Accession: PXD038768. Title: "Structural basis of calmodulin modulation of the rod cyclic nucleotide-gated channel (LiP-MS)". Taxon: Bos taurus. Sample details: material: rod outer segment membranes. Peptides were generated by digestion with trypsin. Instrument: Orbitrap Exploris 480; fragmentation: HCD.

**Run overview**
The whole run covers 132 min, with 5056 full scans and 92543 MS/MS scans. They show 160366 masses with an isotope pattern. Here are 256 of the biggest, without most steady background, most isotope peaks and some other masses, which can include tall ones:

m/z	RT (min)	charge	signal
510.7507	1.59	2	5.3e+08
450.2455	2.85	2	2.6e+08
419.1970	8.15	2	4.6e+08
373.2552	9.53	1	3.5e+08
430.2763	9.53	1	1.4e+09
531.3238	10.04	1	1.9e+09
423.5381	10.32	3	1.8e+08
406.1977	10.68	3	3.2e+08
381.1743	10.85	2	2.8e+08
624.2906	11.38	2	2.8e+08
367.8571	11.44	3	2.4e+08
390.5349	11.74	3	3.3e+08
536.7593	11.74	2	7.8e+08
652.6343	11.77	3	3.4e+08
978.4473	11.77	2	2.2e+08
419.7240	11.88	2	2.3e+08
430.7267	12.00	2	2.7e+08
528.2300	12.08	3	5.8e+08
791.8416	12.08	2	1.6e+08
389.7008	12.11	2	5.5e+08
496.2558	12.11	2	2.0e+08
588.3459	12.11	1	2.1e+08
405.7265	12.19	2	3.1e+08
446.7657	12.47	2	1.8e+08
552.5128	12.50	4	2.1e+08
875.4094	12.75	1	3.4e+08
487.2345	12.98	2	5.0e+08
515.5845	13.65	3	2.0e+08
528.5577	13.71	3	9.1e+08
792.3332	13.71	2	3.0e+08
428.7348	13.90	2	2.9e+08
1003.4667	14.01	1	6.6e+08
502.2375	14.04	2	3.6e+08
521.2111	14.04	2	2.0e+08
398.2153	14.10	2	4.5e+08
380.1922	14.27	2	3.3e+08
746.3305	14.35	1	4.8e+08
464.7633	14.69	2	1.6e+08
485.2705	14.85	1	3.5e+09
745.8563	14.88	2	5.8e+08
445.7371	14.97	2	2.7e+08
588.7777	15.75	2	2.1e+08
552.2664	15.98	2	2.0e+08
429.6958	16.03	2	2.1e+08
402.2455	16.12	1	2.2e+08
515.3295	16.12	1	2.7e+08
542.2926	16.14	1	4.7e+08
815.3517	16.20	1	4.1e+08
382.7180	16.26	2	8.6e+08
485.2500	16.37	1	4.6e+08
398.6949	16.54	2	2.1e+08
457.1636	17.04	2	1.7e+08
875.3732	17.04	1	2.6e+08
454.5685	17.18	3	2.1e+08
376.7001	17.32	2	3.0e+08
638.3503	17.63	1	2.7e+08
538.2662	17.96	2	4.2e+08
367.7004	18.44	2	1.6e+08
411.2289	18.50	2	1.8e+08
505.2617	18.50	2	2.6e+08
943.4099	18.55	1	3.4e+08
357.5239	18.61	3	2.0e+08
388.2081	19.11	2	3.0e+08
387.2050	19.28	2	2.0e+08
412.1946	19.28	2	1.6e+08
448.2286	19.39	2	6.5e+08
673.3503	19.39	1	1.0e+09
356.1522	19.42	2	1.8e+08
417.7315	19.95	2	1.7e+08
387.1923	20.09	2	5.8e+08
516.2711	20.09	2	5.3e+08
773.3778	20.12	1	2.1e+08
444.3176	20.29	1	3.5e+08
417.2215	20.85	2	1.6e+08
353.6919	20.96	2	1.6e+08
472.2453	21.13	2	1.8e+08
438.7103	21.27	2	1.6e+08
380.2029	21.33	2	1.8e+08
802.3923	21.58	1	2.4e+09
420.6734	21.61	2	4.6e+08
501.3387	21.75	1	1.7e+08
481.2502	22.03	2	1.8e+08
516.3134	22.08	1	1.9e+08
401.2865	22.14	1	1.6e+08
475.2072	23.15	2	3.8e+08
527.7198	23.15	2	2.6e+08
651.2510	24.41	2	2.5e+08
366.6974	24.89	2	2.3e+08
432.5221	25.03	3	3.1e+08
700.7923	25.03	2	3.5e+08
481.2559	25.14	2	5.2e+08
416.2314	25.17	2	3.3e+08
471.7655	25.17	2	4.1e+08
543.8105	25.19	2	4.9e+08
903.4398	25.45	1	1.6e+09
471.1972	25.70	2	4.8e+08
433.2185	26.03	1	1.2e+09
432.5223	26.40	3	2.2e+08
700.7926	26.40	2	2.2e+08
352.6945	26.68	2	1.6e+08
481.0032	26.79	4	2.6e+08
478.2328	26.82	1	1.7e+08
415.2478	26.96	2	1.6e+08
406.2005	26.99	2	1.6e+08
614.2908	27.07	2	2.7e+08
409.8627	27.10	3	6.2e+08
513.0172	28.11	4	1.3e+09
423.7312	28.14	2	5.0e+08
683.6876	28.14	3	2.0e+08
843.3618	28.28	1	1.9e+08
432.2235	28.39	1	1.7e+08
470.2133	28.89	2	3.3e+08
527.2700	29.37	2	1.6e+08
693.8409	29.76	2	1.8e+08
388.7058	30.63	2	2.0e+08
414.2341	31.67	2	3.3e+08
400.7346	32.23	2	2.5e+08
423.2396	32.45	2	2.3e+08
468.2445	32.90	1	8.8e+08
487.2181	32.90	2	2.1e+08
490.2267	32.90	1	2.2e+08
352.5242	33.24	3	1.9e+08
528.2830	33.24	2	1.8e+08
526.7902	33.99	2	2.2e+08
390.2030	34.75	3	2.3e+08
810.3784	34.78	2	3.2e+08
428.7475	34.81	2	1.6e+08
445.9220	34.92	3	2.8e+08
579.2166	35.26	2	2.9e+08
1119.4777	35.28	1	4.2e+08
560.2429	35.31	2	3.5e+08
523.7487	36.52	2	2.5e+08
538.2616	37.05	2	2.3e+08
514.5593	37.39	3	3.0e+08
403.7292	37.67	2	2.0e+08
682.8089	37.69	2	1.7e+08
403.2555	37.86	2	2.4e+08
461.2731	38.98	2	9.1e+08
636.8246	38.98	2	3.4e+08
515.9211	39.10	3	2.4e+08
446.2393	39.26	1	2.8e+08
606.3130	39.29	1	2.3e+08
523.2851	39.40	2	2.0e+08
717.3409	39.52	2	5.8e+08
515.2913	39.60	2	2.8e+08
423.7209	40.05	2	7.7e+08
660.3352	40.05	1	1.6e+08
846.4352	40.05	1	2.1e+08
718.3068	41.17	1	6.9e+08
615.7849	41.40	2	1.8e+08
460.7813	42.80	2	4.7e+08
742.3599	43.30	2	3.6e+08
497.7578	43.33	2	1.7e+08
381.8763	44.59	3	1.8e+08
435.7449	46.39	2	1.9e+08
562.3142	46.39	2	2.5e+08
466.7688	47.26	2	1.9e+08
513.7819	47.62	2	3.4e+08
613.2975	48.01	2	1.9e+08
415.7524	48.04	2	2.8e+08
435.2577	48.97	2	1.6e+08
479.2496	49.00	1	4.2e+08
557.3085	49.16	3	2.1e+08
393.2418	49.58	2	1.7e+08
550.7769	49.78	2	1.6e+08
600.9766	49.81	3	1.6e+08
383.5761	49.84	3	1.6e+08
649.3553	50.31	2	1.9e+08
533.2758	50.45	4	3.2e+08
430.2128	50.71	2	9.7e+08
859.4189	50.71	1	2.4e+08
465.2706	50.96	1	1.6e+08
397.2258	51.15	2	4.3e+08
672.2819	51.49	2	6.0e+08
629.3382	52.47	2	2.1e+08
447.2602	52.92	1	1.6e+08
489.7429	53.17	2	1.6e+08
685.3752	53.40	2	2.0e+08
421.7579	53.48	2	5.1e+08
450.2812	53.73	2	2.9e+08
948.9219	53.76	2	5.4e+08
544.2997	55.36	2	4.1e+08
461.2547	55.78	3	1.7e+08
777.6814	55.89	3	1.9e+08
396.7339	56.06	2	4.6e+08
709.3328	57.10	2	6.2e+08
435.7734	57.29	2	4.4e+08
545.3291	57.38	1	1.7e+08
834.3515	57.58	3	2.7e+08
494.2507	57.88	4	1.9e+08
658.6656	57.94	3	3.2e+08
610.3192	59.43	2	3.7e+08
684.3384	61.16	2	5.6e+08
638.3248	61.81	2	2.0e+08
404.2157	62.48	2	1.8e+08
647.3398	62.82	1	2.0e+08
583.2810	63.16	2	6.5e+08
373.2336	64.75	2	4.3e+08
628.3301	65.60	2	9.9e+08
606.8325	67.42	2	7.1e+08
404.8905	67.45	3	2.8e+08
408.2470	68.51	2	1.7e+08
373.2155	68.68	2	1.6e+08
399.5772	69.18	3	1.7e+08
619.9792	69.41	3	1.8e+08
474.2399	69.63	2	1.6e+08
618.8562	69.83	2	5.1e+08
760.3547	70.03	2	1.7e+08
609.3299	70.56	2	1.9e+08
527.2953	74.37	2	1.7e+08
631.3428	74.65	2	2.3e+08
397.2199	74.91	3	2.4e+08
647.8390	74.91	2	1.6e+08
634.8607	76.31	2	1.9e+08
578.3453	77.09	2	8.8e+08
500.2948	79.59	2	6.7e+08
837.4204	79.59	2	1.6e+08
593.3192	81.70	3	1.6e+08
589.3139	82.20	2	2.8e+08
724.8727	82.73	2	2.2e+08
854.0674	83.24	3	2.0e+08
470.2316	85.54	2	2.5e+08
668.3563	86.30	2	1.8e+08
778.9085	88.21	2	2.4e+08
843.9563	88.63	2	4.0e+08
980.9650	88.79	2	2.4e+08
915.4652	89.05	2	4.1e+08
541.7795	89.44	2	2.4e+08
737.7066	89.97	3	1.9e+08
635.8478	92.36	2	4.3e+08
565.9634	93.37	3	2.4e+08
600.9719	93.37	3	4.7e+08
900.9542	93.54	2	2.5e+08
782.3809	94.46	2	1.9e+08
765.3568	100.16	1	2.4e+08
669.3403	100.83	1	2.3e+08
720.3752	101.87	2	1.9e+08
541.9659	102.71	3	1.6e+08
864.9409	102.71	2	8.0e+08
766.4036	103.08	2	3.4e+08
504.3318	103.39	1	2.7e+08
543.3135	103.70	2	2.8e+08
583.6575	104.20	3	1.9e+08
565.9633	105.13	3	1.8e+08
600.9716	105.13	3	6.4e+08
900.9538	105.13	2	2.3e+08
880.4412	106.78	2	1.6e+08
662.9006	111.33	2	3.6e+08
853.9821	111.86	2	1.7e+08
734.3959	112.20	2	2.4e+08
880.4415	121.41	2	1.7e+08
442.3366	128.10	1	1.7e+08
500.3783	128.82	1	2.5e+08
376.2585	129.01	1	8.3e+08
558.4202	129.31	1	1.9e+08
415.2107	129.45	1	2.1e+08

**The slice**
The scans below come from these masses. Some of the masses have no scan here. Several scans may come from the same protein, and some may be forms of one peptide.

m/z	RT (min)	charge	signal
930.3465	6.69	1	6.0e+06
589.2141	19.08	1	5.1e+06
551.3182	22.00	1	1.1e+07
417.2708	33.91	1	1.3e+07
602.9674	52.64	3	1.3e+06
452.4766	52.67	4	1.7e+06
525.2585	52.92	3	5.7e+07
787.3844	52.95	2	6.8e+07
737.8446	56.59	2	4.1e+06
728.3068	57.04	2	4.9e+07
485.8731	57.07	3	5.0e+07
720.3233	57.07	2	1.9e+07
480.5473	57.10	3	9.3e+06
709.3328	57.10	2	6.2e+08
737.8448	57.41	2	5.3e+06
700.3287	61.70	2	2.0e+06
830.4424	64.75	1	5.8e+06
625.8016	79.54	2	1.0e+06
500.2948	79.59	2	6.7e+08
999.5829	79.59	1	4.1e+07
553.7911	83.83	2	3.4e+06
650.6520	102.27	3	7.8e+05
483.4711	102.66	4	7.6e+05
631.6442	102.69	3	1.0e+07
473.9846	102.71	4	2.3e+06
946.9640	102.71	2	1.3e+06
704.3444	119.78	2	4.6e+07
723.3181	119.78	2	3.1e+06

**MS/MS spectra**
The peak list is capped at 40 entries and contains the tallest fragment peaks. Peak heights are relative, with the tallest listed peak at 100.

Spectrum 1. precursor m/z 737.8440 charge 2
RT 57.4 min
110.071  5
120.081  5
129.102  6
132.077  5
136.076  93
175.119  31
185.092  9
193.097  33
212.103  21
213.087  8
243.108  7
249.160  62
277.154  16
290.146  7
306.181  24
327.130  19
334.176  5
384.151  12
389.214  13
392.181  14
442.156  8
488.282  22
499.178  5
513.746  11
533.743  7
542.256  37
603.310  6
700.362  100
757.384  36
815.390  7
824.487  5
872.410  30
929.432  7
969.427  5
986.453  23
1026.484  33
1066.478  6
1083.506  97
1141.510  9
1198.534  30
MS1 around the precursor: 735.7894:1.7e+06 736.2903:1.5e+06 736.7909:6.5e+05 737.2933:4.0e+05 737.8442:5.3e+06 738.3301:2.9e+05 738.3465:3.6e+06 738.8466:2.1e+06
Interpretation: YLDPND(cam)PDVVDR
How sure: 65%
Lower-ranked matches: YLDPNDPD(cam)VVDR - 5%; anything else - 30%
Localization is not certain.
Peaks accounted for, assuming the first:
* 175.12 = y1
* 290.15 = y2
* 389.21 = y3
* 488.28 = y4
* 603.31 = y5
* 700.36 = y6
* 872.41 = y7
* 986.45 = y8
* 1083.51 = y9
* 542.26 = y9++
* 1198.53 = y10
* 277.15 = b2
* 392.18 = b3
* 969.43 = y8-NH3
* 1066.48 = y9-NH3
* 533.74 = y9-NH3++
* 249.16 = a2
* 185.09 = int DP-CO
* 212.10 = int PN
* 213.09 = int DP
* 327.13 = int DPN
* 384.15 = int PND(cam)
* 499.18 = int DPND(cam)
* 136.08 = imm(Y)

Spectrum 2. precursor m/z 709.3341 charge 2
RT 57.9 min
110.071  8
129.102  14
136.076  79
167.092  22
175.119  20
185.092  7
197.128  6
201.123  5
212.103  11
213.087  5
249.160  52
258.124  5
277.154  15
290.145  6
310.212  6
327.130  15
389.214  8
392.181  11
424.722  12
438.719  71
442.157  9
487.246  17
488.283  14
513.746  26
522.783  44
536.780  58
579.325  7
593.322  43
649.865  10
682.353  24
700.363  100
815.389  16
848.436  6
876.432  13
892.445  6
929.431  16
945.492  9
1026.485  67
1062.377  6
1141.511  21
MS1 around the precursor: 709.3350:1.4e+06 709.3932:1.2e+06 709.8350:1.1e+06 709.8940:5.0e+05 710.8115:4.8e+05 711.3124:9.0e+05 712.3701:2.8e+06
Interpretation: YLDPNDPDVVDR
How sure: 99%
Peaks accounted for:
* 175.12 = y1
* 290.15 = y2
* 389.21 = y3
* 488.28 = y4
* 700.36 = y6
* 815.39 = y7
* 929.43 = y8
* 1026.49 = y9
* 513.75 = y9++
* 1141.51 = y10
* 277.15 = b2
* 392.18 = b3
* 682.35 = y6-H2O
* 249.16 = a2
* 185.09 = int DP-CO
* 212.10 = int PN
* 213.09 = int DP
* 327.13 = int DPN
* 442.16 = int DPND
* 136.08 = imm(Y)

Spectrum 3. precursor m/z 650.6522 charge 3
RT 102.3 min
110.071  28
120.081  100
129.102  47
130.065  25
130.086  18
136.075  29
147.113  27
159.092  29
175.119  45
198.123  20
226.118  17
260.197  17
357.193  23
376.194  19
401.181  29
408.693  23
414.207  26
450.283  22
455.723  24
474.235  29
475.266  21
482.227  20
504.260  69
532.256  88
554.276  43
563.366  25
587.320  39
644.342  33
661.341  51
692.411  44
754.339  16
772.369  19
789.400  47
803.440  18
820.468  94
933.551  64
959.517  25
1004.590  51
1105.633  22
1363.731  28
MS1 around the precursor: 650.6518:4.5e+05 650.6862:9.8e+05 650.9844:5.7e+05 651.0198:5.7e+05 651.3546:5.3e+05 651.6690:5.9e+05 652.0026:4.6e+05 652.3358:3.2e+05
Interpretation: H(cam)GYKDWFGIQWVSNR
How sure: 20%
Lower-ranked matches: (cam)-HGYKDWFGIQWVSNR - 10%; anything else - 70%
Localization is not certain.
Peaks accounted for, assuming the first:
* 175.12 = y1
* 376.19 = y3
* 475.27 = y4
* 661.34 = y5
* 789.40 = y6
* 772.37 = y6-NH3
* 504.26 = int WFGI
* 110.07 = imm(H)
* 120.08 = imm(F)
* 136.08 = imm(Y)
* 159.09 = imm(W)

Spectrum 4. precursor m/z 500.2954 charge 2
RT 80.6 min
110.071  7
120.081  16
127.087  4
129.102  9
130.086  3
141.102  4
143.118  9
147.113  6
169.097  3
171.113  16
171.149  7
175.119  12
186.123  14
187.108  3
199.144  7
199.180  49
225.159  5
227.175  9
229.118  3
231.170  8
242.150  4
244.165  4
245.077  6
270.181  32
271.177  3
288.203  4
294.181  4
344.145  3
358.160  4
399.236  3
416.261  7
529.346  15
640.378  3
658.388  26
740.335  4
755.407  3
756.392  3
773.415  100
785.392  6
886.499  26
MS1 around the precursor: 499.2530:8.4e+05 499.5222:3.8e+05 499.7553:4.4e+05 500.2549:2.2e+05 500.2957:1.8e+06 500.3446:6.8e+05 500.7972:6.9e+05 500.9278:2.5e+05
Interpretation: LLDELQLR
How sure: 99%
Peaks accounted for:
* 175.12 = y1
* 288.20 = y2
* 416.26 = y3
* 529.35 = y4
* 658.39 = y5
* 773.42 = y6
* 886.50 = y7
* 227.18 = b2
* 271.18 = y2-NH3
* 399.24 = y3-NH3
* 640.38 = y5-H2O
* 755.41 = y6-H2O
* 756.39 = y6-NH3
* 199.18 = a2
* 229.12 = int LD
* 242.15 = int LQ
* 245.08 = int DE
* 358.16 = int LDE

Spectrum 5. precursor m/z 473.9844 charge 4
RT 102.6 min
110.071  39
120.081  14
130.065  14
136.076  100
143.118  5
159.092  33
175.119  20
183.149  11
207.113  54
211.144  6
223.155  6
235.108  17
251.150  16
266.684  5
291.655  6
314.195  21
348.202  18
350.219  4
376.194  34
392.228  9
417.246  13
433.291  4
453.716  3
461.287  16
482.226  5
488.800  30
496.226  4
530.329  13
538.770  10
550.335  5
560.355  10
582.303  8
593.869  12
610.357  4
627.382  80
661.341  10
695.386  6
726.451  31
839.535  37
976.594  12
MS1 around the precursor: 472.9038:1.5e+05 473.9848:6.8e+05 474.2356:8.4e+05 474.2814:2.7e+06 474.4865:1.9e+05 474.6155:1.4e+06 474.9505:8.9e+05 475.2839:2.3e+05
Interpretation: HGYKDWFGIQWVSNR
How sure: 90%
Peaks accounted for:
* 175.12 = y1
* 376.19 = y3
* 661.34 = y5
* 496.23 = b8++
* 110.07 = imm(H)
* 120.08 = imm(F)
* 136.08 = imm(Y)
* 159.09 = imm(W)
Apparently also in the isolation window: YAPLHLVPLIER/3 at m/z 474.28, with b2 235.11, y3 417.25, y4 530.33, b5 582.30, y5 627.38, b6 695.39, y6 726.45, y7 839.54, y8 976.59

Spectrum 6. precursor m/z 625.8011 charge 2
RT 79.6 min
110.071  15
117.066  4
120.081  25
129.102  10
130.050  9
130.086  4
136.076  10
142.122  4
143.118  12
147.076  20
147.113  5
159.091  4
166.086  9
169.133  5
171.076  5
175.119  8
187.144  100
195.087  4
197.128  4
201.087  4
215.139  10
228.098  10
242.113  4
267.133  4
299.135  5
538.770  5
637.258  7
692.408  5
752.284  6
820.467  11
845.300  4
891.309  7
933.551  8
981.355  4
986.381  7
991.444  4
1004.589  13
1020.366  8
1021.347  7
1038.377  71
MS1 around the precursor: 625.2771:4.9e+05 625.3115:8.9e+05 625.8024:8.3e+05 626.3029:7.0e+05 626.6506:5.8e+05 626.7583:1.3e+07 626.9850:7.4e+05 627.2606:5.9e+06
Interpretation: HGYKDWFGIQ
How sure: 55%
Lower-ranked matches: anything else - 45%
Peaks accounted for:
* 147.08 = y1
* 195.09 = b2
* 991.44 = b8
* 130.05 = y1-NH3
* 110.07 = imm(H)
* 120.08 = imm(F)
* 136.08 = imm(Y)
* 159.09 = imm(W)

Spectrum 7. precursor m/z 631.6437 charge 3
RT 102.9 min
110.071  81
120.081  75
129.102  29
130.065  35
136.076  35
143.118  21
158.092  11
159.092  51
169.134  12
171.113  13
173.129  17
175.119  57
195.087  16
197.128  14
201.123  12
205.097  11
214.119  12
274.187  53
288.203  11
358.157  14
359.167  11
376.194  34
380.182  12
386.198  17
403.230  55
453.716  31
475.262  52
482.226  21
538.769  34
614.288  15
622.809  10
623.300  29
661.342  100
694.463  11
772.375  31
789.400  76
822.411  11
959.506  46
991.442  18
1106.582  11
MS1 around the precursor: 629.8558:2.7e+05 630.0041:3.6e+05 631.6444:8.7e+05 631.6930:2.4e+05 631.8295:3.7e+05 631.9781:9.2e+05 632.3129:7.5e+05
The same neutral mass as scan 5, at another charge and at about the same time. The peaks in common include scan 5's y1, y3 and y5.
Interpretation: HGYKDWFGIQWVSNR
How sure: 99%
Peaks accounted for:
* 175.12 = y1
* 376.19 = y3
* 475.26 = y4
* 661.34 = y5
* 789.40 = y6
* 959.51 = y8
* 1106.58 = y9
* 195.09 = b2
* 991.44 = b8
* 158.09 = y1-NH3
* 359.17 = y3-NH3
* 772.38 = y6-NH3
* 386.20 = y6-H2O++
* 143.12 = int GI-CO
* 171.11 = int GI
* 205.10 = int FG
* 110.07 = imm(H)
* 120.08 = imm(F)
* 136.08 = imm(Y)
* 159.09 = imm(W)

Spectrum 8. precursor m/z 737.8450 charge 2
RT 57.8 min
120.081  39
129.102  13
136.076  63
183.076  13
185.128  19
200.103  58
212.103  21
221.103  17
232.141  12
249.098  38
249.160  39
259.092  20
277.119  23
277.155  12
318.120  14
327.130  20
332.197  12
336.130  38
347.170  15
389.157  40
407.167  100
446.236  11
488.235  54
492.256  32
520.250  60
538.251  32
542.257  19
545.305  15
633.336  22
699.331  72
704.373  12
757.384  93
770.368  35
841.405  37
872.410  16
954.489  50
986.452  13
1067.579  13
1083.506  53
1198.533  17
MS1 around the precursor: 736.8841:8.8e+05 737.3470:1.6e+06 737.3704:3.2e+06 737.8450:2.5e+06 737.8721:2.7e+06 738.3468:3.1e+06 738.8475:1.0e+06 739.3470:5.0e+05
Interpretation: YLDPNDPDVVD(cam)R
How sure: 35%
Lower-ranked matches: anything else - 65%
Peaks accounted for:
* 347.17 = y2
* 446.24 = y3
* 545.31 = y4
* 757.38 = y6
* 872.41 = y7
* 986.45 = y8
* 1083.51 = y9
* 542.26 = y9++
* 1198.53 = y10
* 277.16 = b2
* 249.16 = a2
* 327.13 = int DPN
* 136.08 = imm(Y)

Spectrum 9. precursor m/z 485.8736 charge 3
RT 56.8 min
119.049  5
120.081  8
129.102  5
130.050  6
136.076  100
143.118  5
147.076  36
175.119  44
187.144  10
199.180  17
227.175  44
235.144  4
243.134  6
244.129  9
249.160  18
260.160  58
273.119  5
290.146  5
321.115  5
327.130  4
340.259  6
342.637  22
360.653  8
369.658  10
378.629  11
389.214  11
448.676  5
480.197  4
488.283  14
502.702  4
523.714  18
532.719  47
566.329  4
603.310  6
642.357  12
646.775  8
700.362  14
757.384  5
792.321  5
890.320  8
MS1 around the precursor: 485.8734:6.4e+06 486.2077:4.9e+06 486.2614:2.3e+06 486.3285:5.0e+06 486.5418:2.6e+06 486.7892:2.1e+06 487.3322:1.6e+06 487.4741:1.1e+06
Against scan 2, this peptide measures about 37.95 Da heavier. Shared peaks include that scan's y1, y2, y3, y4 and y6. Moved by the same mass, divided by the ion's charge: scan 2's y9++ to 532.72.
Interpretation: YLDPNDPDVVDR with a calcium ion in place of two protons (+37.947 Da) (unlocalised)
How sure: 90%
Peaks accounted for:
* 175.12 = y1
* 290.15 = y2
* 389.21 = y3
* 488.28 = y4
* 603.31 = y5
* 700.36 = y6
* 532.72 = y9++
* 646.78 = y11++
* 273.12 = y2-NH3
* 523.71 = y9-H2O++
* 249.16 = a2
* 480.20 = prec-NH3+++
* 327.13 = int DPN
* 136.08 = imm(Y)

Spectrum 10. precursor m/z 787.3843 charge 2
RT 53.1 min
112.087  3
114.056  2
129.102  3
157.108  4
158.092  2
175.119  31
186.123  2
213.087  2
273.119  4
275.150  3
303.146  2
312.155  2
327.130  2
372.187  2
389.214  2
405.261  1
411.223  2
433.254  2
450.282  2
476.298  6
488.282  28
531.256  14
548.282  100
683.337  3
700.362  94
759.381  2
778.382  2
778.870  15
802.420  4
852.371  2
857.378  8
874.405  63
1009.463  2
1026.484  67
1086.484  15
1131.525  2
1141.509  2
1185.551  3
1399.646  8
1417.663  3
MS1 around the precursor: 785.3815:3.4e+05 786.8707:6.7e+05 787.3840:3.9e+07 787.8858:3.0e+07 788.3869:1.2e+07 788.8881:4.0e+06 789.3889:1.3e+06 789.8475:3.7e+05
Relative to scan 2, this peptide measures about 156.10 Da heavier. The peaks in common include scan 2's y1, y3, y4, y6, y9 and y10. Shifted by that mass: that scan's b2 to 433.25 (b3 here), b3 to 548.28 (b4 here).
Interpretation: RYLDPNDPDVVDR
How sure: 99%
Peaks accounted for:
* 175.12 = y1
* 389.21 = y3
* 488.28 = y4
* 700.36 = y6
* 1026.48 = y9
* 1141.51 = y10
* 1417.66 = y12
* 433.25 = b3
* 548.28 = b4
* 759.38 = b6
* 874.41 = b7
* 1086.48 = b9
* 1185.55 = b10
* 1399.65 = b12
* 157.11 = y1-H2O
* 158.09 = y1-NH3
* 273.12 = y2-NH3
* 372.19 = y3-NH3
* 683.34 = y6-NH3
* 1009.46 = y9-NH3
* 303.15 = b2-NH3
* 531.26 = b4-NH3
* 857.38 = b7-NH3
* 405.26 = a3
* 778.38 = prec-H2O++
* 778.87 = prec-NH3++
* 213.09 = int DP
* 312.16 = int PDV
* 327.13 = int DPN
* 411.22 = int PDVV
* 112.09 = imm(R-NH3)

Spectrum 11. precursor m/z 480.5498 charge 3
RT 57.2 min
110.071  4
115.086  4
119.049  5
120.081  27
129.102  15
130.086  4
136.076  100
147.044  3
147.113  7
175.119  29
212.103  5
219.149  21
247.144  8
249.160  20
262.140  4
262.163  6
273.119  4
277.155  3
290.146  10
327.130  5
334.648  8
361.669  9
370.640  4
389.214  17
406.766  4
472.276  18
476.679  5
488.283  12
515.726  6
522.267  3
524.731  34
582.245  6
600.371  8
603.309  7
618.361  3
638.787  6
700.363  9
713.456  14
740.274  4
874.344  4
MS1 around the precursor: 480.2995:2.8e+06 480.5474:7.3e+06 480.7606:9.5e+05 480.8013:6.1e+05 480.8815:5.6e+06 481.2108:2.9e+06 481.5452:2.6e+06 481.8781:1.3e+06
Against scan 2, the neutral mass is about 21.97 Da heavier. Recurring here: that scan's b2, y1, y2, y3, y4 and y6.
Interpretation: YLDPNDPDVVDR and a sodium ion in place of a proton (+21.982 Da), position not fixed by the fragments
How sure: 90%
Peaks accounted for:
* 175.12 = y1
* 290.15 = y2
* 389.21 = y3
* 488.28 = y4
* 603.31 = y5
* 700.36 = y6
* 582.25 = y10++
* 638.79 = y11++
* 277.16 = b2
* 273.12 = y2-NH3
* 249.16 = a2
* 212.10 = int PN
* 327.13 = int DPN
* 136.08 = imm(Y)

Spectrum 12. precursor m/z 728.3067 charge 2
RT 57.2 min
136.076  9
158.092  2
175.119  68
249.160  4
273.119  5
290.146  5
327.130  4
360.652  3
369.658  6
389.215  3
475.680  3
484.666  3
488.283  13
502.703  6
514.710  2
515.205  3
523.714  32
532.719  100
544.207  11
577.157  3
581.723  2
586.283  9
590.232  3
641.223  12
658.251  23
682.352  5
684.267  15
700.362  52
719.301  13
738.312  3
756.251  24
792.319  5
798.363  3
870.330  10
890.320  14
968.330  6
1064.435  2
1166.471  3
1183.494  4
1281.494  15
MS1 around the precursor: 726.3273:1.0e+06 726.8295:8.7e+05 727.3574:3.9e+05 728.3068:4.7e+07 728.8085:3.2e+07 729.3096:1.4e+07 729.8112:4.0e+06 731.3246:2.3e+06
Interpretation: no peptide assigned

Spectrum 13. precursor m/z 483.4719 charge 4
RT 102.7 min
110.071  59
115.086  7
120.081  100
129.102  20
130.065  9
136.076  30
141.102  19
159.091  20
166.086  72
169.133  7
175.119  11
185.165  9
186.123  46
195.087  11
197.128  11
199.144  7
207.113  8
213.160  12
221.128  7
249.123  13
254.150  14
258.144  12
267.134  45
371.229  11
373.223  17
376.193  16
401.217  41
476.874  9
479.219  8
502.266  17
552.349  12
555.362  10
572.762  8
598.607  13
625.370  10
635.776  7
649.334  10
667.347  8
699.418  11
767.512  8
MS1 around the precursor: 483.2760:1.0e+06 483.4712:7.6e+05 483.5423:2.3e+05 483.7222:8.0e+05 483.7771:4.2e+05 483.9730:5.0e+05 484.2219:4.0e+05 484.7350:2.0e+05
Interpretation: unassigned

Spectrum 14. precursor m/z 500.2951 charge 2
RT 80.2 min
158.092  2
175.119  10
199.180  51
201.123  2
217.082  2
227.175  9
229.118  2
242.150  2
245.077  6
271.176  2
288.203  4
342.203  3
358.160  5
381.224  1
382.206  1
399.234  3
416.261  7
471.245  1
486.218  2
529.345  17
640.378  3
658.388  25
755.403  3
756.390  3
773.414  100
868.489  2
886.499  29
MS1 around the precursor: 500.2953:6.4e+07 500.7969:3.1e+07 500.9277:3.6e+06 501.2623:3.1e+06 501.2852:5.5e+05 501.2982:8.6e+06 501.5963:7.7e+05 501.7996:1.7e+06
The same precursor as scan 4 and at about the same time. Shared peaks include scan 4's b2, y1, y2, y3, y4, y5, y6 and y7.
Interpretation: LLDELQLR
How sure: 99%
Peaks accounted for:
* 175.12 = y1
* 288.20 = y2
* 416.26 = y3
* 529.35 = y4
* 658.39 = y5
* 773.41 = y6
* 886.50 = y7
* 227.18 = b2
* 342.20 = b3
* 471.25 = b4
* 158.09 = y1-NH3
* 271.18 = y2-NH3
* 399.23 = y3-NH3
* 640.38 = y5-H2O
* 755.40 = y6-H2O
* 756.39 = y6-NH3
* 868.49 = y7-H2O
* 199.18 = a2
* 201.12 = int LD-CO
* 217.08 = int DE-CO
* 229.12 = int LD
* 242.15 = int LQ
* 245.08 = int DE
* 358.16 = int LDE
* 486.22 = int DELQ

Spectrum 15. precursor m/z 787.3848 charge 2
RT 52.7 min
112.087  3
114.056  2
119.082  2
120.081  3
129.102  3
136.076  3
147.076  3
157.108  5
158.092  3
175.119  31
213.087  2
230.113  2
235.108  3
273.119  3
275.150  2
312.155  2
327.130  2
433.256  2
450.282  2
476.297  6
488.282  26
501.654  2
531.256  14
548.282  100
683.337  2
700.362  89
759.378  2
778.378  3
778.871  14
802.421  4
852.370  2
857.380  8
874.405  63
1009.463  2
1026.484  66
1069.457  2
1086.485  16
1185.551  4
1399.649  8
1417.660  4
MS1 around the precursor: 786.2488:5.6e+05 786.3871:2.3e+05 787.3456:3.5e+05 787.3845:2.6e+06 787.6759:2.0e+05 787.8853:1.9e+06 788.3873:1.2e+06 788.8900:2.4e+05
Same precursor as scan 10 and at about the same time. Shared peaks include that scan's b9, b10, b12, y1, y4, y6, y9 and y12.
Interpretation: RYLDPNDPDVVDR
How sure: 99%
Peaks accounted for:
* 175.12 = y1
* 488.28 = y4
* 700.36 = y6
* 1026.48 = y9
* 1417.66 = y12
* 433.26 = b3
* 548.28 = b4
* 759.38 = b6
* 874.41 = b7
* 1086.49 = b9
* 1185.55 = b10
* 1399.65 = b12
* 157.11 = y1-H2O
* 158.09 = y1-NH3
* 273.12 = y2-NH3
* 683.34 = y6-NH3
* 1009.46 = y9-NH3
* 531.26 = b4-NH3
* 857.38 = b7-NH3
* 1069.46 = b9-NH3
* 778.38 = prec-H2O++
* 778.87 = prec-NH3++
* 213.09 = int DP
* 312.16 = int PDV
* 327.13 = int DPN
* 112.09 = imm(R-NH3)
* 136.08 = imm(Y)

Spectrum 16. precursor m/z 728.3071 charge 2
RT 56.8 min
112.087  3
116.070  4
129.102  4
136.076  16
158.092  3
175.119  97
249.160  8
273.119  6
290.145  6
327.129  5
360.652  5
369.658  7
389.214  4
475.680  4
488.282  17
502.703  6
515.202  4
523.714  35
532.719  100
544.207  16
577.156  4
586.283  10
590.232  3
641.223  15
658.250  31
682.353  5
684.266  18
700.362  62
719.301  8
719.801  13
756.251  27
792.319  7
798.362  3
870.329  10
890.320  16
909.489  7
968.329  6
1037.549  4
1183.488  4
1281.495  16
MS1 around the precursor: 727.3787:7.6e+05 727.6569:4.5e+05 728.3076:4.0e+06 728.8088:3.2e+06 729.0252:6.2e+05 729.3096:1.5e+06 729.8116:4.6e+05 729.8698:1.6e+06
Same neutral mass as scan 9, in a different charge state and at about the same time. A modification may sit on another residue here, which would move the fragments between the two sites. Shared peaks include scan 9's y1, y2, y3, y4 and y6.
Interpretation: YLDPNDPDVVDR with a calcium ion in place of two protons (+37.947 Da); the site is not settled
How sure: 90%
Peaks accounted for:
* 175.12 = y1
* 290.15 = y2
* 389.21 = y3
* 488.28 = y4
* 700.36 = y6
* 590.23 = y10++
* 641.22 = b5
* 756.25 = b6
* 968.33 = b8
* 1281.50 = b11
* 158.09 = y1-NH3
* 273.12 = y2-NH3
* 586.28 = y5-NH3
* 682.35 = y6-H2O
* 798.36 = y7-NH3
* 249.16 = a2
* 719.30 = prec-H2O++
* 327.13 = int PND
* 112.09 = imm(R-NH3)
* 136.08 = imm(Y)
* 719.80 = prec-H2O++ isotope

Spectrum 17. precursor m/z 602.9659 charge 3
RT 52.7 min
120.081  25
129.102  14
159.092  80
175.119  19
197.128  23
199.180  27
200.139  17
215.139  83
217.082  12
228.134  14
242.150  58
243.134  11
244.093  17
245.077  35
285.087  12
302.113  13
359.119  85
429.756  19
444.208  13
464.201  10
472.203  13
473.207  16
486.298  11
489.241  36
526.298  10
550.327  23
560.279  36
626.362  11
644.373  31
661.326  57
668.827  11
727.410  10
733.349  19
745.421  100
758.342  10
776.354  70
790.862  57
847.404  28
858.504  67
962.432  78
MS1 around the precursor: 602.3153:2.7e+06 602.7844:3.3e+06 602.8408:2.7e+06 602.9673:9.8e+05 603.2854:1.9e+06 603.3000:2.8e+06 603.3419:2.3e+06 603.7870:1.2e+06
Interpretation: LLDELQLRHHC(cam)C(cam)GR
How sure: 90%
Peaks accounted for:
* 175.12 = y1
* 668.83 = y10++
* 733.35 = y11++
* 790.86 = y12++
* 847.40 = y13++
* 199.18 = a2

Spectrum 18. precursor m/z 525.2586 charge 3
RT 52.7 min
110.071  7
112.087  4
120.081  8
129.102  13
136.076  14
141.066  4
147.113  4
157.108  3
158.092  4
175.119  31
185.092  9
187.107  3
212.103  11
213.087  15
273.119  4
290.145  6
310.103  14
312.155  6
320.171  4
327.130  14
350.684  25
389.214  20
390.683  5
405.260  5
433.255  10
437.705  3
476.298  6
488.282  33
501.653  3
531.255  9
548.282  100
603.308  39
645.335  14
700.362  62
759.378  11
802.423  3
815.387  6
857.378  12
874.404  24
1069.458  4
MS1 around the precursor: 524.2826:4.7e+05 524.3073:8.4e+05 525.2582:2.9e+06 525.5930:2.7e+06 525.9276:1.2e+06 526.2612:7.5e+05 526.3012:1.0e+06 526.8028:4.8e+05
The same neutral mass as scan 10, in a different charge state and at about the same time. Shared peaks include that scan's b3, b4, b6, b7, y1, y3, y4 and y6.
Interpretation: RYLDPNDPDVVDR
How sure: 99%
Peaks accounted for:
* 175.12 = y1
* 290.15 = y2
* 389.21 = y3
* 488.28 = y4
* 603.31 = y5
* 700.36 = y6
* 350.68 = y6++
* 815.39 = y7
* 320.17 = b2
* 433.26 = b3
* 548.28 = b4
* 645.34 = b5
* 759.38 = b6
* 874.40 = b7
* 437.71 = b7++
* 157.11 = y1-H2O
* 158.09 = y1-NH3
* 273.12 = y2-NH3
* 531.26 = b4-NH3
* 857.38 = b7-NH3
* 1069.46 = b9-NH3
* 405.26 = a3
* 185.09 = int DP-CO
* 212.10 = int PN
* 213.09 = int DP
* 312.16 = int PDV
* 327.13 = int DPN
* 112.09 = imm(R-NH3)
* 136.08 = imm(Y)

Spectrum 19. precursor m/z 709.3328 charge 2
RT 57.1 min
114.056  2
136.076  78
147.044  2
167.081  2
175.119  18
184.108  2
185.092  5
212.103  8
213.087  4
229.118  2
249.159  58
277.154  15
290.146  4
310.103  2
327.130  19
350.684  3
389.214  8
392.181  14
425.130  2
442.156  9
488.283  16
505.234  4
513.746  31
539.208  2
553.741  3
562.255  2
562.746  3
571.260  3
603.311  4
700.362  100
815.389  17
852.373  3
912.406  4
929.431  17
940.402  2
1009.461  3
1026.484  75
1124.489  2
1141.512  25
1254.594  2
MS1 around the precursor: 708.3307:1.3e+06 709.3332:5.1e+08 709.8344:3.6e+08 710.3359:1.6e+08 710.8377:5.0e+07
Same precursor as scan 2. Recurring here: that scan's y3, y4, y6, y7, y8, y9, y9++ and y10.
Interpretation: YLDPNDPDVVDR
How sure: 99%
Peaks accounted for:
* 175.12 = y1
* 290.15 = y2
* 389.21 = y3
* 488.28 = y4
* 603.31 = y5
* 700.36 = y6
* 350.68 = y6++
* 815.39 = y7
* 929.43 = y8
* 1026.48 = y9
* 513.75 = y9++
* 1141.51 = y10
* 571.26 = y10++
* 1254.59 = y11
* 277.15 = b2
* 392.18 = b3
* 912.41 = y8-NH3
* 1009.46 = y9-NH3
* 505.23 = y9-NH3++
* 1124.49 = y10-NH3
* 562.26 = y10-H2O++
* 562.75 = y10-NH3++
* 249.16 = a2
* 184.11 = int PN-CO
* 185.09 = int DP-CO
* 212.10 = int PN
* 213.09 = int DP
* 229.12 = int LD
* 327.13 = int DPN
* 442.16 = int DPND
* 539.21 = int PNDPD
* 136.08 = imm(Y)

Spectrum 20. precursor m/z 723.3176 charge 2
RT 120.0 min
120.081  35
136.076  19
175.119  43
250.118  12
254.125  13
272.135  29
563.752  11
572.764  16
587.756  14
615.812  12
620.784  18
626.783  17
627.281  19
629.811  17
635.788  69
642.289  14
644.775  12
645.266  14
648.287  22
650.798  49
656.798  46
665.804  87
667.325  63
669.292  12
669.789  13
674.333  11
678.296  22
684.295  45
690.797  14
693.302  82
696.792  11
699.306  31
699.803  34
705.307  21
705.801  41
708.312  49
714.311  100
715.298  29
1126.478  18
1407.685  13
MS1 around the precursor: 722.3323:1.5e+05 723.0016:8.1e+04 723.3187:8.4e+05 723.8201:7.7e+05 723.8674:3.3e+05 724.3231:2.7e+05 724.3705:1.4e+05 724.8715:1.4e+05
Interpretation: no peptide assigned

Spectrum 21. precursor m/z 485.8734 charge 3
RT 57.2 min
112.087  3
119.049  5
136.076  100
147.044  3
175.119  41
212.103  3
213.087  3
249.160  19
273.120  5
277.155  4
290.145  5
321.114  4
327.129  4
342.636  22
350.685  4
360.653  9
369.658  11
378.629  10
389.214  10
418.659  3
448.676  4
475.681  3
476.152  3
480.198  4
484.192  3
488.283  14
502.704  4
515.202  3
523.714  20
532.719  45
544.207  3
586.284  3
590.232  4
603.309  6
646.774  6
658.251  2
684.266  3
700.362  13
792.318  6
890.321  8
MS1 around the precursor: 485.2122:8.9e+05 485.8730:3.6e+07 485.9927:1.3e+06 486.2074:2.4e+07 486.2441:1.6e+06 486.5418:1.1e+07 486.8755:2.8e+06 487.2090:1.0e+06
Same precursor as scan 9 and at about the same time. Recurring here: scan 9's y1, y2, y3, y4, y5, y6, y9++ and y11++.
Interpretation: YLDPNDPDVVDR, carrying a calcium ion in place of two protons (+37.947 Da) at an undetermined site
How sure: 90%
Peaks accounted for:
* 175.12 = y1
* 290.15 = y2
* 389.21 = y3
* 488.28 = y4
* 603.31 = y5
* 700.36 = y6
* 350.69 = y6++
* 484.19 = y8++
* 532.72 = y9++
* 590.23 = y10++
* 646.77 = y11++
* 277.16 = b2
* 273.12 = y2-NH3
* 586.28 = y5-NH3
* 418.66 = y7-NH3++
* 475.68 = y8-NH3++
* 523.71 = y9-H2O++
* 249.16 = a2
* 480.20 = prec-NH3+++
* 212.10 = int PN
* 213.09 = int DP
* 327.13 = int DPN
* 112.09 = imm(R-NH3)
* 136.08 = imm(Y)

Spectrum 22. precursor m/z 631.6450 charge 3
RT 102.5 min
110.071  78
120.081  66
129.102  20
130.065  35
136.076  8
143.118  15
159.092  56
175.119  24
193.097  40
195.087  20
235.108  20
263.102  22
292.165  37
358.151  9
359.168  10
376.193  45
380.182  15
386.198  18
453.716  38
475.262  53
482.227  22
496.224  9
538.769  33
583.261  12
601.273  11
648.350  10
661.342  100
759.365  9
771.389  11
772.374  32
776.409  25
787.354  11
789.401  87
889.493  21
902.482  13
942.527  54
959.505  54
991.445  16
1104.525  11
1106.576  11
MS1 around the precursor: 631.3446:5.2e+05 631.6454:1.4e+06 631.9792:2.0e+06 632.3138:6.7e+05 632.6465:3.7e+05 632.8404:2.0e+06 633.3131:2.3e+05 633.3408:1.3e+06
The same precursor as scan 7 and at about the same time. Recurring here: scan 7's b8, y1, y3, y4, y5, y6, y8 and y9.
Interpretation: HGYKDWFGIQWVSNR
How sure: 99%
Peaks accounted for:
* 175.12 = y1
* 376.19 = y3
* 475.26 = y4
* 661.34 = y5
* 789.40 = y6
* 902.48 = y7
* 959.51 = y8
* 1106.58 = y9
* 195.09 = b2
* 358.15 = b3
* 601.27 = b5
* 787.35 = b6
* 991.45 = b8
* 496.22 = b8++
* 1104.53 = b9
* 759.37 = b12++
* 359.17 = y3-NH3
* 771.39 = y6-H2O
* 772.37 = y6-NH3
* 386.20 = y6-H2O++
* 583.26 = b5-H2O
* 292.17 = int YK
* 110.07 = imm(H)
* 120.08 = imm(F)
* 136.08 = imm(Y)
* 159.09 = imm(W)

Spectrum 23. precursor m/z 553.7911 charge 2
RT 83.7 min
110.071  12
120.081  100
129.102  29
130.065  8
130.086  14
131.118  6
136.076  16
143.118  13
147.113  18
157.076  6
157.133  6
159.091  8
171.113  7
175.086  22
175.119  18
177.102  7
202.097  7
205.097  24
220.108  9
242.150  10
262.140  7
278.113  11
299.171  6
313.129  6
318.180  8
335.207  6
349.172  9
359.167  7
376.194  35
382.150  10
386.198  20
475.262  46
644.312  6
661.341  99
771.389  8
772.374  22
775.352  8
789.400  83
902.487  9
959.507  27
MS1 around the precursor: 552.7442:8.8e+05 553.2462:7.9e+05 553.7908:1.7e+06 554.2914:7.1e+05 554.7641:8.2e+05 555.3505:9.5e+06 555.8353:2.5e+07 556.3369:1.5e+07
Against scan 5, the neutral mass is about 786.34 Da lighter. Recurring here: scan 5's y1, y3 and y5.
Interpretation: FGIQWVSNR
How sure: 99%
Peaks accounted for:
* 175.12 = y1
* 376.19 = y3
* 475.26 = y4
* 661.34 = y5
* 789.40 = y6
* 902.49 = y7
* 959.51 = y8
* 205.10 = b2
* 318.18 = b3
* 359.17 = y3-NH3
* 644.31 = y5-NH3
* 771.39 = y6-H2O
* 772.37 = y6-NH3
* 386.20 = y6-H2O++
* 177.10 = a2
* 143.12 = int GI-CO
* 171.11 = int GI
* 242.15 = int IQ
* 299.17 = int GIQ
* 120.08 = imm(F)
* 159.09 = imm(W)

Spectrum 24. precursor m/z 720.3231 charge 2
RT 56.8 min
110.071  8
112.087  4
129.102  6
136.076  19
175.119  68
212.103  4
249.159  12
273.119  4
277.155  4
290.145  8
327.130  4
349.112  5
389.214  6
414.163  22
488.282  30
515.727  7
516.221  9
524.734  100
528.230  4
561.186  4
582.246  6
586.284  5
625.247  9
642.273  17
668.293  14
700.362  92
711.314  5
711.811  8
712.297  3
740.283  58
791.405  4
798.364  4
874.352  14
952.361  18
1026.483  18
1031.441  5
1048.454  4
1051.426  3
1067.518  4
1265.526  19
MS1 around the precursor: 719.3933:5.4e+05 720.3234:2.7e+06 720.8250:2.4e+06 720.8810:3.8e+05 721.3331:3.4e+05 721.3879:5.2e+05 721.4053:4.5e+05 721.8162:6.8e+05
Same neutral mass as scan 11, at another charge and at about the same time. A modification may sit on another residue here, which would move the fragments between the two sites. The peaks in common include scan 11's b2, y1, y2, y3, y4, y6 and y10++.
Interpretation: YLDPNDPDVVDR plus a sodium ion in place of a proton (+21.982 Da), site not determined
How sure: 90%
Peaks accounted for:
* 175.12 = y1
* 290.15 = y2
* 389.21 = y3
* 488.28 = y4
* 700.36 = y6
* 1026.48 = y9
* 582.25 = y10++
* 277.16 = b2
* 414.16 = b3
* 740.28 = b6
* 952.36 = b8
* 1051.43 = b9
* 1265.53 = b11
* 273.12 = y2-NH3
* 586.28 = y5-NH3
* 798.36 = y7-NH3
* 249.16 = a2
* 711.31 = prec-H2O++
* 711.81 = prec-NH3++
* 212.10 = int PN
* 327.13 = int PND
* 349.11 = int D(na)PN
* 112.09 = imm(R-NH3)
* 136.08 = imm(Y)

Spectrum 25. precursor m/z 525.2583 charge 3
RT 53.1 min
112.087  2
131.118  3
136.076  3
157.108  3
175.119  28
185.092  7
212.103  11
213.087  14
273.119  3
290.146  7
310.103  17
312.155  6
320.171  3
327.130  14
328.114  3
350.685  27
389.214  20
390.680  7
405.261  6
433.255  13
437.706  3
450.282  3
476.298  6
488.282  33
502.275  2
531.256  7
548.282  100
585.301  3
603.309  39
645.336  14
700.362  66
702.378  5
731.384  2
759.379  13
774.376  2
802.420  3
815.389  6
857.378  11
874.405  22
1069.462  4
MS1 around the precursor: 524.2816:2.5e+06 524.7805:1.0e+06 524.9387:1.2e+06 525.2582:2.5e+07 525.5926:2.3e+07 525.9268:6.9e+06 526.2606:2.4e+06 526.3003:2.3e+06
The same precursor as scan 18 and at about the same time. The peaks in common include scan 18's y1, y2, y3, y4, y5, y6, y6++ and y7.
Interpretation: RYLDPNDPDVVDR
How sure: 99%
Peaks accounted for:
* 175.12 = y1
* 290.15 = y2
* 389.21 = y3
* 488.28 = y4
* 603.31 = y5
* 700.36 = y6
* 350.69 = y6++
* 815.39 = y7
* 320.17 = b2
* 433.26 = b3
* 548.28 = b4
* 645.34 = b5
* 759.38 = b6
* 874.41 = b7
* 437.71 = b7++
* 157.11 = y1-H2O
* 273.12 = y2-NH3
* 585.30 = y5-H2O
* 531.26 = b4-NH3
* 857.38 = b7-NH3
* 1069.46 = b9-NH3
* 405.26 = a3
* 731.38 = a6
* 185.09 = int DP-CO
* 212.10 = int PN
* 213.09 = int DP
* 312.16 = int PDV
* 327.13 = int DPN
* 328.11 = int DPD
* 112.09 = imm(R-NH3)
* 136.08 = imm(Y)

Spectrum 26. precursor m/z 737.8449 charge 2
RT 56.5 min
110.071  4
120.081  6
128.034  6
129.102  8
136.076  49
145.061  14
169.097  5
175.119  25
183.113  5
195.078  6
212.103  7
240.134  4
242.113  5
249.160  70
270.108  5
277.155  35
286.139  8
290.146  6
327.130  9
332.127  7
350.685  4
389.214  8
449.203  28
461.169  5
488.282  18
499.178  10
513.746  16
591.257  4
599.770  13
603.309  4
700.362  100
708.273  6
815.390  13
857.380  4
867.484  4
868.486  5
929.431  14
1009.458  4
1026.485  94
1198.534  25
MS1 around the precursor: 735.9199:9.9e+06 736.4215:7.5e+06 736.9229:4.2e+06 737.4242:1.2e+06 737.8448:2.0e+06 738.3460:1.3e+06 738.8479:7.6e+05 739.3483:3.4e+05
Against scan 2, the neutral mass is about 57.02 Da heavier. Recurring here: scan 2's y2, y3, y4, y6, y7, y8, y9 and y9++. Shifted by that mass: that scan's b3 to 449.20, y10 to 1198.53.
Interpretation: YLD(cam)PNDPDVVDR
How sure: 90%
Peaks accounted for:
* 175.12 = y1
* 290.15 = y2
* 389.21 = y3
* 488.28 = y4
* 603.31 = y5
* 700.36 = y6
* 350.69 = y6++
* 815.39 = y7
* 929.43 = y8
* 1026.49 = y9
* 513.75 = y9++
* 1198.53 = y10
* 599.77 = y10++
* 277.16 = b2
* 449.20 = b3
* 1009.46 = y9-NH3
* 591.26 = y10-NH3++
* 249.16 = a2
* 212.10 = int PN
* 242.11 = int D(cam)P-CO
* 270.11 = int D(cam)P
* 286.14 = int LD(cam)
* 327.13 = int PND
* 499.18 = int D(cam)PND
* 136.08 = imm(Y)

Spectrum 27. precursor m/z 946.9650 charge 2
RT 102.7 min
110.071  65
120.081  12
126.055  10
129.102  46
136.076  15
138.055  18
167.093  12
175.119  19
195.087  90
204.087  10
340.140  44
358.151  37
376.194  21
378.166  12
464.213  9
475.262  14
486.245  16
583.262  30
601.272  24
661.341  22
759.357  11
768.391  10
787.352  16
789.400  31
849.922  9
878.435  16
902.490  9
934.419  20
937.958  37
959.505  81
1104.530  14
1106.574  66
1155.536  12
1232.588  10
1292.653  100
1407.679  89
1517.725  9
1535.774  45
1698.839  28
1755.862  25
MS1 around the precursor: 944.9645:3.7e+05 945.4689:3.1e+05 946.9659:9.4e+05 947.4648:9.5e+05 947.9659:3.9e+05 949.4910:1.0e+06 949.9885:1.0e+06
The same neutral mass as scan 22, at another charge and at about the same time. Recurring here: scan 22's y1, y3, y4, y5, y6, y7, y8 and y9.
Interpretation: HGYKDWFGIQWVSNR
How sure: 99%
Peaks accounted for:
* 175.12 = y1
* 376.19 = y3
* 475.26 = y4
* 661.34 = y5
* 789.40 = y6
* 902.49 = y7
* 959.51 = y8
* 1106.57 = y9
* 1292.65 = y10
* 1407.68 = y11
* 1535.77 = y12
* 768.39 = y12++
* 1698.84 = y13
* 849.92 = y13++
* 1755.86 = y14
* 878.44 = y14++
* 195.09 = b2
* 358.15 = b3
* 486.25 = b4
* 601.27 = b5
* 787.35 = b6
* 934.42 = b7
* 1104.53 = b9
* 1232.59 = b10
* 1517.73 = b12
* 340.14 = b3-H2O
* 583.26 = b5-H2O
* 167.09 = a2
* 759.36 = a6
* 937.96 = prec-H2O++
* 464.21 = int GYKD
* 110.07 = imm(H)
* 120.08 = imm(F)
* 136.08 = imm(Y)

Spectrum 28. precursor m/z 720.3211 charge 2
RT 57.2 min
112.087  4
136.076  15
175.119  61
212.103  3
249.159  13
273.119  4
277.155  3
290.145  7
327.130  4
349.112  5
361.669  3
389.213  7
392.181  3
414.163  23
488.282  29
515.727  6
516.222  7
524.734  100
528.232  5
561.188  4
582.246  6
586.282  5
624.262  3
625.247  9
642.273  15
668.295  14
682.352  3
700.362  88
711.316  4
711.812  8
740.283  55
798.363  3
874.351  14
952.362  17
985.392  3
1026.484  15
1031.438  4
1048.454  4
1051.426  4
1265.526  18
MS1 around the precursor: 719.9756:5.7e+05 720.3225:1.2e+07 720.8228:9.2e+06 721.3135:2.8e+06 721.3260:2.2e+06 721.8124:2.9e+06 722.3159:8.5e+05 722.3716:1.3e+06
The same neutral mass as scan 11, at another charge and at about the same time. A modification may sit on another residue here, which would move the fragments between the two sites. Shared peaks include scan 11's b2, y1, y2, y3, y4, y6 and y10++.
Interpretation: YLDPNDPDVVDR + a sodium ion in place of a proton (+21.982 Da) (site open)
How sure: 90%
Peaks accounted for:
* 175.12 = y1
* 290.15 = y2
* 389.21 = y3
* 488.28 = y4
* 700.36 = y6
* 1026.48 = y9
* 582.25 = y10++
* 277.16 = b2
* 414.16 = b3
* 740.28 = b6
* 952.36 = b8
* 1051.43 = b9
* 1265.53 = b11
* 273.12 = y2-NH3
* 586.28 = y5-NH3
* 682.35 = y6-H2O
* 798.36 = y7-NH3
* 249.16 = a2
* 711.32 = prec-H2O++
* 711.81 = prec-NH3++
* 212.10 = int PN
* 327.13 = int PND
* 349.11 = int D(na)PN
* 112.09 = imm(R-NH3)
* 136.08 = imm(Y)

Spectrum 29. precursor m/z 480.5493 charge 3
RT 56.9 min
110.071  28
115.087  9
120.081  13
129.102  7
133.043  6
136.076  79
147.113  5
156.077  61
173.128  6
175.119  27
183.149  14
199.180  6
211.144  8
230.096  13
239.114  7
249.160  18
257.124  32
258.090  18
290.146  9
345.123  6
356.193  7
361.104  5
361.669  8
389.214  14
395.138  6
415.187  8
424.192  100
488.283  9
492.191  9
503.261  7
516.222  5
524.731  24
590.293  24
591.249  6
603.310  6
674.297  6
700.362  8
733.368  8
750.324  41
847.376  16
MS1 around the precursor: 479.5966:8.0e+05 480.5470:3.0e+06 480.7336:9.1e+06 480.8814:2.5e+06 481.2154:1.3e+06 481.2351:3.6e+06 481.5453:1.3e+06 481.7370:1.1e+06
Interpretation: YLDPNDPDVVDR with a sodium ion in place of a proton (+21.982 Da); the site is not settled
How sure: 40%
Lower-ranked matches: anything else - 60%
Peaks accounted for:
* 175.12 = y1
* 290.15 = y2
* 389.21 = y3
* 488.28 = y4
* 603.31 = y5
* 700.36 = y6
* 516.22 = y9-NH3++
* 249.16 = a2
* 136.08 = imm(Y)

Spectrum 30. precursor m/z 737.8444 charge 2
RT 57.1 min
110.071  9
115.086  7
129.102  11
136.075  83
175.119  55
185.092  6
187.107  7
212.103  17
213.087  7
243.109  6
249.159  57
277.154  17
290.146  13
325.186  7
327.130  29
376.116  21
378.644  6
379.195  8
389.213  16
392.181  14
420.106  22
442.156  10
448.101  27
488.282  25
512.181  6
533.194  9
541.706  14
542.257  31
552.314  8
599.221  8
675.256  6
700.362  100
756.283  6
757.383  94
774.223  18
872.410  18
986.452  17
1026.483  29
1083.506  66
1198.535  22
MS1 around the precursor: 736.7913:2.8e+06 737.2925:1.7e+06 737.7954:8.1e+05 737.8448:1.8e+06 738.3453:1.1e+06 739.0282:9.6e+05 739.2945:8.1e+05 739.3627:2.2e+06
Same precursor as scan 26. A modification may sit on another residue here, which would move the fragments between the two sites. The peaks in common include that scan's b2, y1, y2, y3, y4 and y10.
Interpretation: YLDPNDPD(cam)VVDR
How sure: 65%
Lower-ranked matches: YLDPND(cam)PDVVDR - 10%; anything else - 25%
Localization is not certain.
Peaks accounted for, assuming the first:
* 175.12 = y1
* 290.15 = y2
* 389.21 = y3
* 488.28 = y4
* 757.38 = y6
* 379.20 = y6++
* 872.41 = y7
* 986.45 = y8
* 1083.51 = y9
* 542.26 = y9++
* 1198.54 = y10
* 277.15 = b2
* 392.18 = b3
* 249.16 = a2
* 185.09 = int DP-CO
* 212.10 = int PN
* 213.09 = int DP
* 327.13 = int DPN
* 442.16 = int DPND
* 136.08 = imm(Y)

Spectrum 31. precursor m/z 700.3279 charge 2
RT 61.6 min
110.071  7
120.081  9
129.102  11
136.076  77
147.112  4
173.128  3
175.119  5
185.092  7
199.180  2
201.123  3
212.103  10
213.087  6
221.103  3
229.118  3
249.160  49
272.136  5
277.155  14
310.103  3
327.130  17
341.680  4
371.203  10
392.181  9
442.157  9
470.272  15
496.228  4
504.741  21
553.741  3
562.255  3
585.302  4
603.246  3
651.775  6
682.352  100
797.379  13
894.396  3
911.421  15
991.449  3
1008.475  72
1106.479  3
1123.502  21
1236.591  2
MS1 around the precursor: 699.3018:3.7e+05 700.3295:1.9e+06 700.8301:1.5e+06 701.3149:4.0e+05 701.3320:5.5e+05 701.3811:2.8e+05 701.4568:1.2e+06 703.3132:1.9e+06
Against scan 19, the neutral mass is about 18.01 Da lighter. Recurring here: scan 19's b2, b3 and y1. Shifted by that mass: scan 19's y2 to 272.14, y3 to 371.20, y4 to 470.27, y5 to 585.30, y6 to 682.35.
Interpretation: YLDPNDPDVVD(-h2o)R
How sure: 90%
Peaks accounted for:
* 175.12 = y1
* 272.14 = y2
* 371.20 = y3
* 470.27 = y4
* 585.30 = y5
* 682.35 = y6
* 341.68 = y6++
* 797.38 = y7
* 911.42 = y8
* 1008.48 = y9
* 504.74 = y9++
* 1123.50 = y10
* 562.26 = y10++
* 1236.59 = y11
* 277.16 = b2
* 392.18 = b3
* 894.40 = y8-NH3
* 991.45 = y9-NH3
* 496.23 = y9-NH3++
* 1106.48 = y10-NH3
* 553.74 = y10-NH3++
* 249.16 = a2
* 185.09 = int DP-CO
* 201.12 = int LD-CO
* 212.10 = int PN
* 213.09 = int DP
* 229.12 = int LD
* 327.13 = int DPN
* 442.16 = int DPND
* 136.08 = imm(Y)

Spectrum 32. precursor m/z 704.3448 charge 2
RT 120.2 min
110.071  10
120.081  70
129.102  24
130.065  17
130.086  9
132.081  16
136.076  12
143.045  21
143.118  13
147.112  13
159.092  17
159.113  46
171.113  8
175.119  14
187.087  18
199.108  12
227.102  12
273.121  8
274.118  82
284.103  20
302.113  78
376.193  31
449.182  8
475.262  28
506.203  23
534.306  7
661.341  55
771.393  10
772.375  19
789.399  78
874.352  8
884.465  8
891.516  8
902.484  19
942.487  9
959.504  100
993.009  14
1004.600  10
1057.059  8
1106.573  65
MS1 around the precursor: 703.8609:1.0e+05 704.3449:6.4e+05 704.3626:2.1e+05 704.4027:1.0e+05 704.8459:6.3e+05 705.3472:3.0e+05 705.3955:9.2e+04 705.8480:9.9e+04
Relative to scan 23, this peptide measures about 301.11 Da heavier. Shared peaks include scan 23's y1, y3, y4, y5, y6, y7 and y8. Moved by the same mass: scan 23's b2 to 506.20 (b4 here).
Interpretation: DWFGIQWVSNR
How sure: 99%
Peaks accounted for:
* 175.12 = y1
* 376.19 = y3
* 475.26 = y4
* 661.34 = y5
* 789.40 = y6
* 902.48 = y7
* 959.50 = y8
* 1106.57 = y9
* 302.11 = b2
* 449.18 = b3
* 506.20 = b4
* 771.39 = y6-H2O
* 772.38 = y6-NH3
* 884.47 = y7-H2O
* 942.49 = y8-NH3
* 284.10 = b2-H2O
* 274.12 = a2
* 143.12 = int GI-CO
* 171.11 = int GI
* 120.08 = imm(F)
* 159.09 = imm(W)

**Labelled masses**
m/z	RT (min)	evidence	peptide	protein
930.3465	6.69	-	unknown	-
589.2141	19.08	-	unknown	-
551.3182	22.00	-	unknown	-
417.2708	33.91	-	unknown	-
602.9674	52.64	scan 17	LLDELQLRHHC(cam)C(cam)GR	ROM1
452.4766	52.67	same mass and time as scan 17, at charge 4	LLDELQLRHHC(cam)C(cam)GR	ROM1
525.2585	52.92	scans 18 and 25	RYLDPNDPDVVDR	ROM1
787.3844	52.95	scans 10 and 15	RYLDPNDPDVVDR	ROM1
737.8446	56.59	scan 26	YLD(cam)PNDPDVVDR	ROM1
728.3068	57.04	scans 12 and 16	YLDPNDPDVVDR with a calcium ion in place of two protons (+37.947 Da) (unlocalised)	ROM1
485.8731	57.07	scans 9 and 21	YLDPNDPDVVDR plus a calcium ion in place of two protons (+37.947 Da), site not determined	ROM1
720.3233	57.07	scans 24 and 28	YLDPNDPDVVDR with a sodium ion in place of a proton (+21.982 Da); the site is not settled	ROM1
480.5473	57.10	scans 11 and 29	YLDPNDPDVVDR and a sodium ion in place of a proton (+21.982 Da), position not fixed by the fragments	ROM1
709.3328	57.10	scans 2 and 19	YLDPNDPDVVDR	ROM1
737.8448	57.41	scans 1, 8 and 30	YLDPND(cam)PDVVDR (uncertain)	ROM1, if the peptide is right
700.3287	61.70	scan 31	YLDPNDPDVVD(-h2o)R	ROM1
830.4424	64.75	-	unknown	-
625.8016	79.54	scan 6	HGYKDWFGIQ (uncertain)	ROM1, if the peptide is right
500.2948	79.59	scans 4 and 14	LLDELQLR	ROM1
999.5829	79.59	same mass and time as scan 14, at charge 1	LLDELQLR	ROM1
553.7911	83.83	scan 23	FGIQWVSNR	ROM1
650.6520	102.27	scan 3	H(cam)GYKDWFGIQWVSNR (only a guess)	ROM1, if the peptide is right
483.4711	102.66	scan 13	unknown	-
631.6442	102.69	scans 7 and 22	HGYKDWFGIQWVSNR	ROM1
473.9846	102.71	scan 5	HGYKDWFGIQWVSNR	ROM1
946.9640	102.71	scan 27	HGYKDWFGIQWVSNR	ROM1
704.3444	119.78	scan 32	DWFGIQWVSNR	ROM1
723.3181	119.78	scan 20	unknown	-

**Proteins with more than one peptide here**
- Scans 2, 4, 5, 7, 9, 10, 11, 14, 15, 16, 17, 18, 19, 21, 22, 23, 24, 25, 26, 27, 28, 31 and 32: 7 peptides of Rod outer segment membrane protein 1 (ROM1, P52205). These scans cover residues 158-198 of its 351 residues. Scans 1, 3, 6, 8, 29 and 30 may belong here too.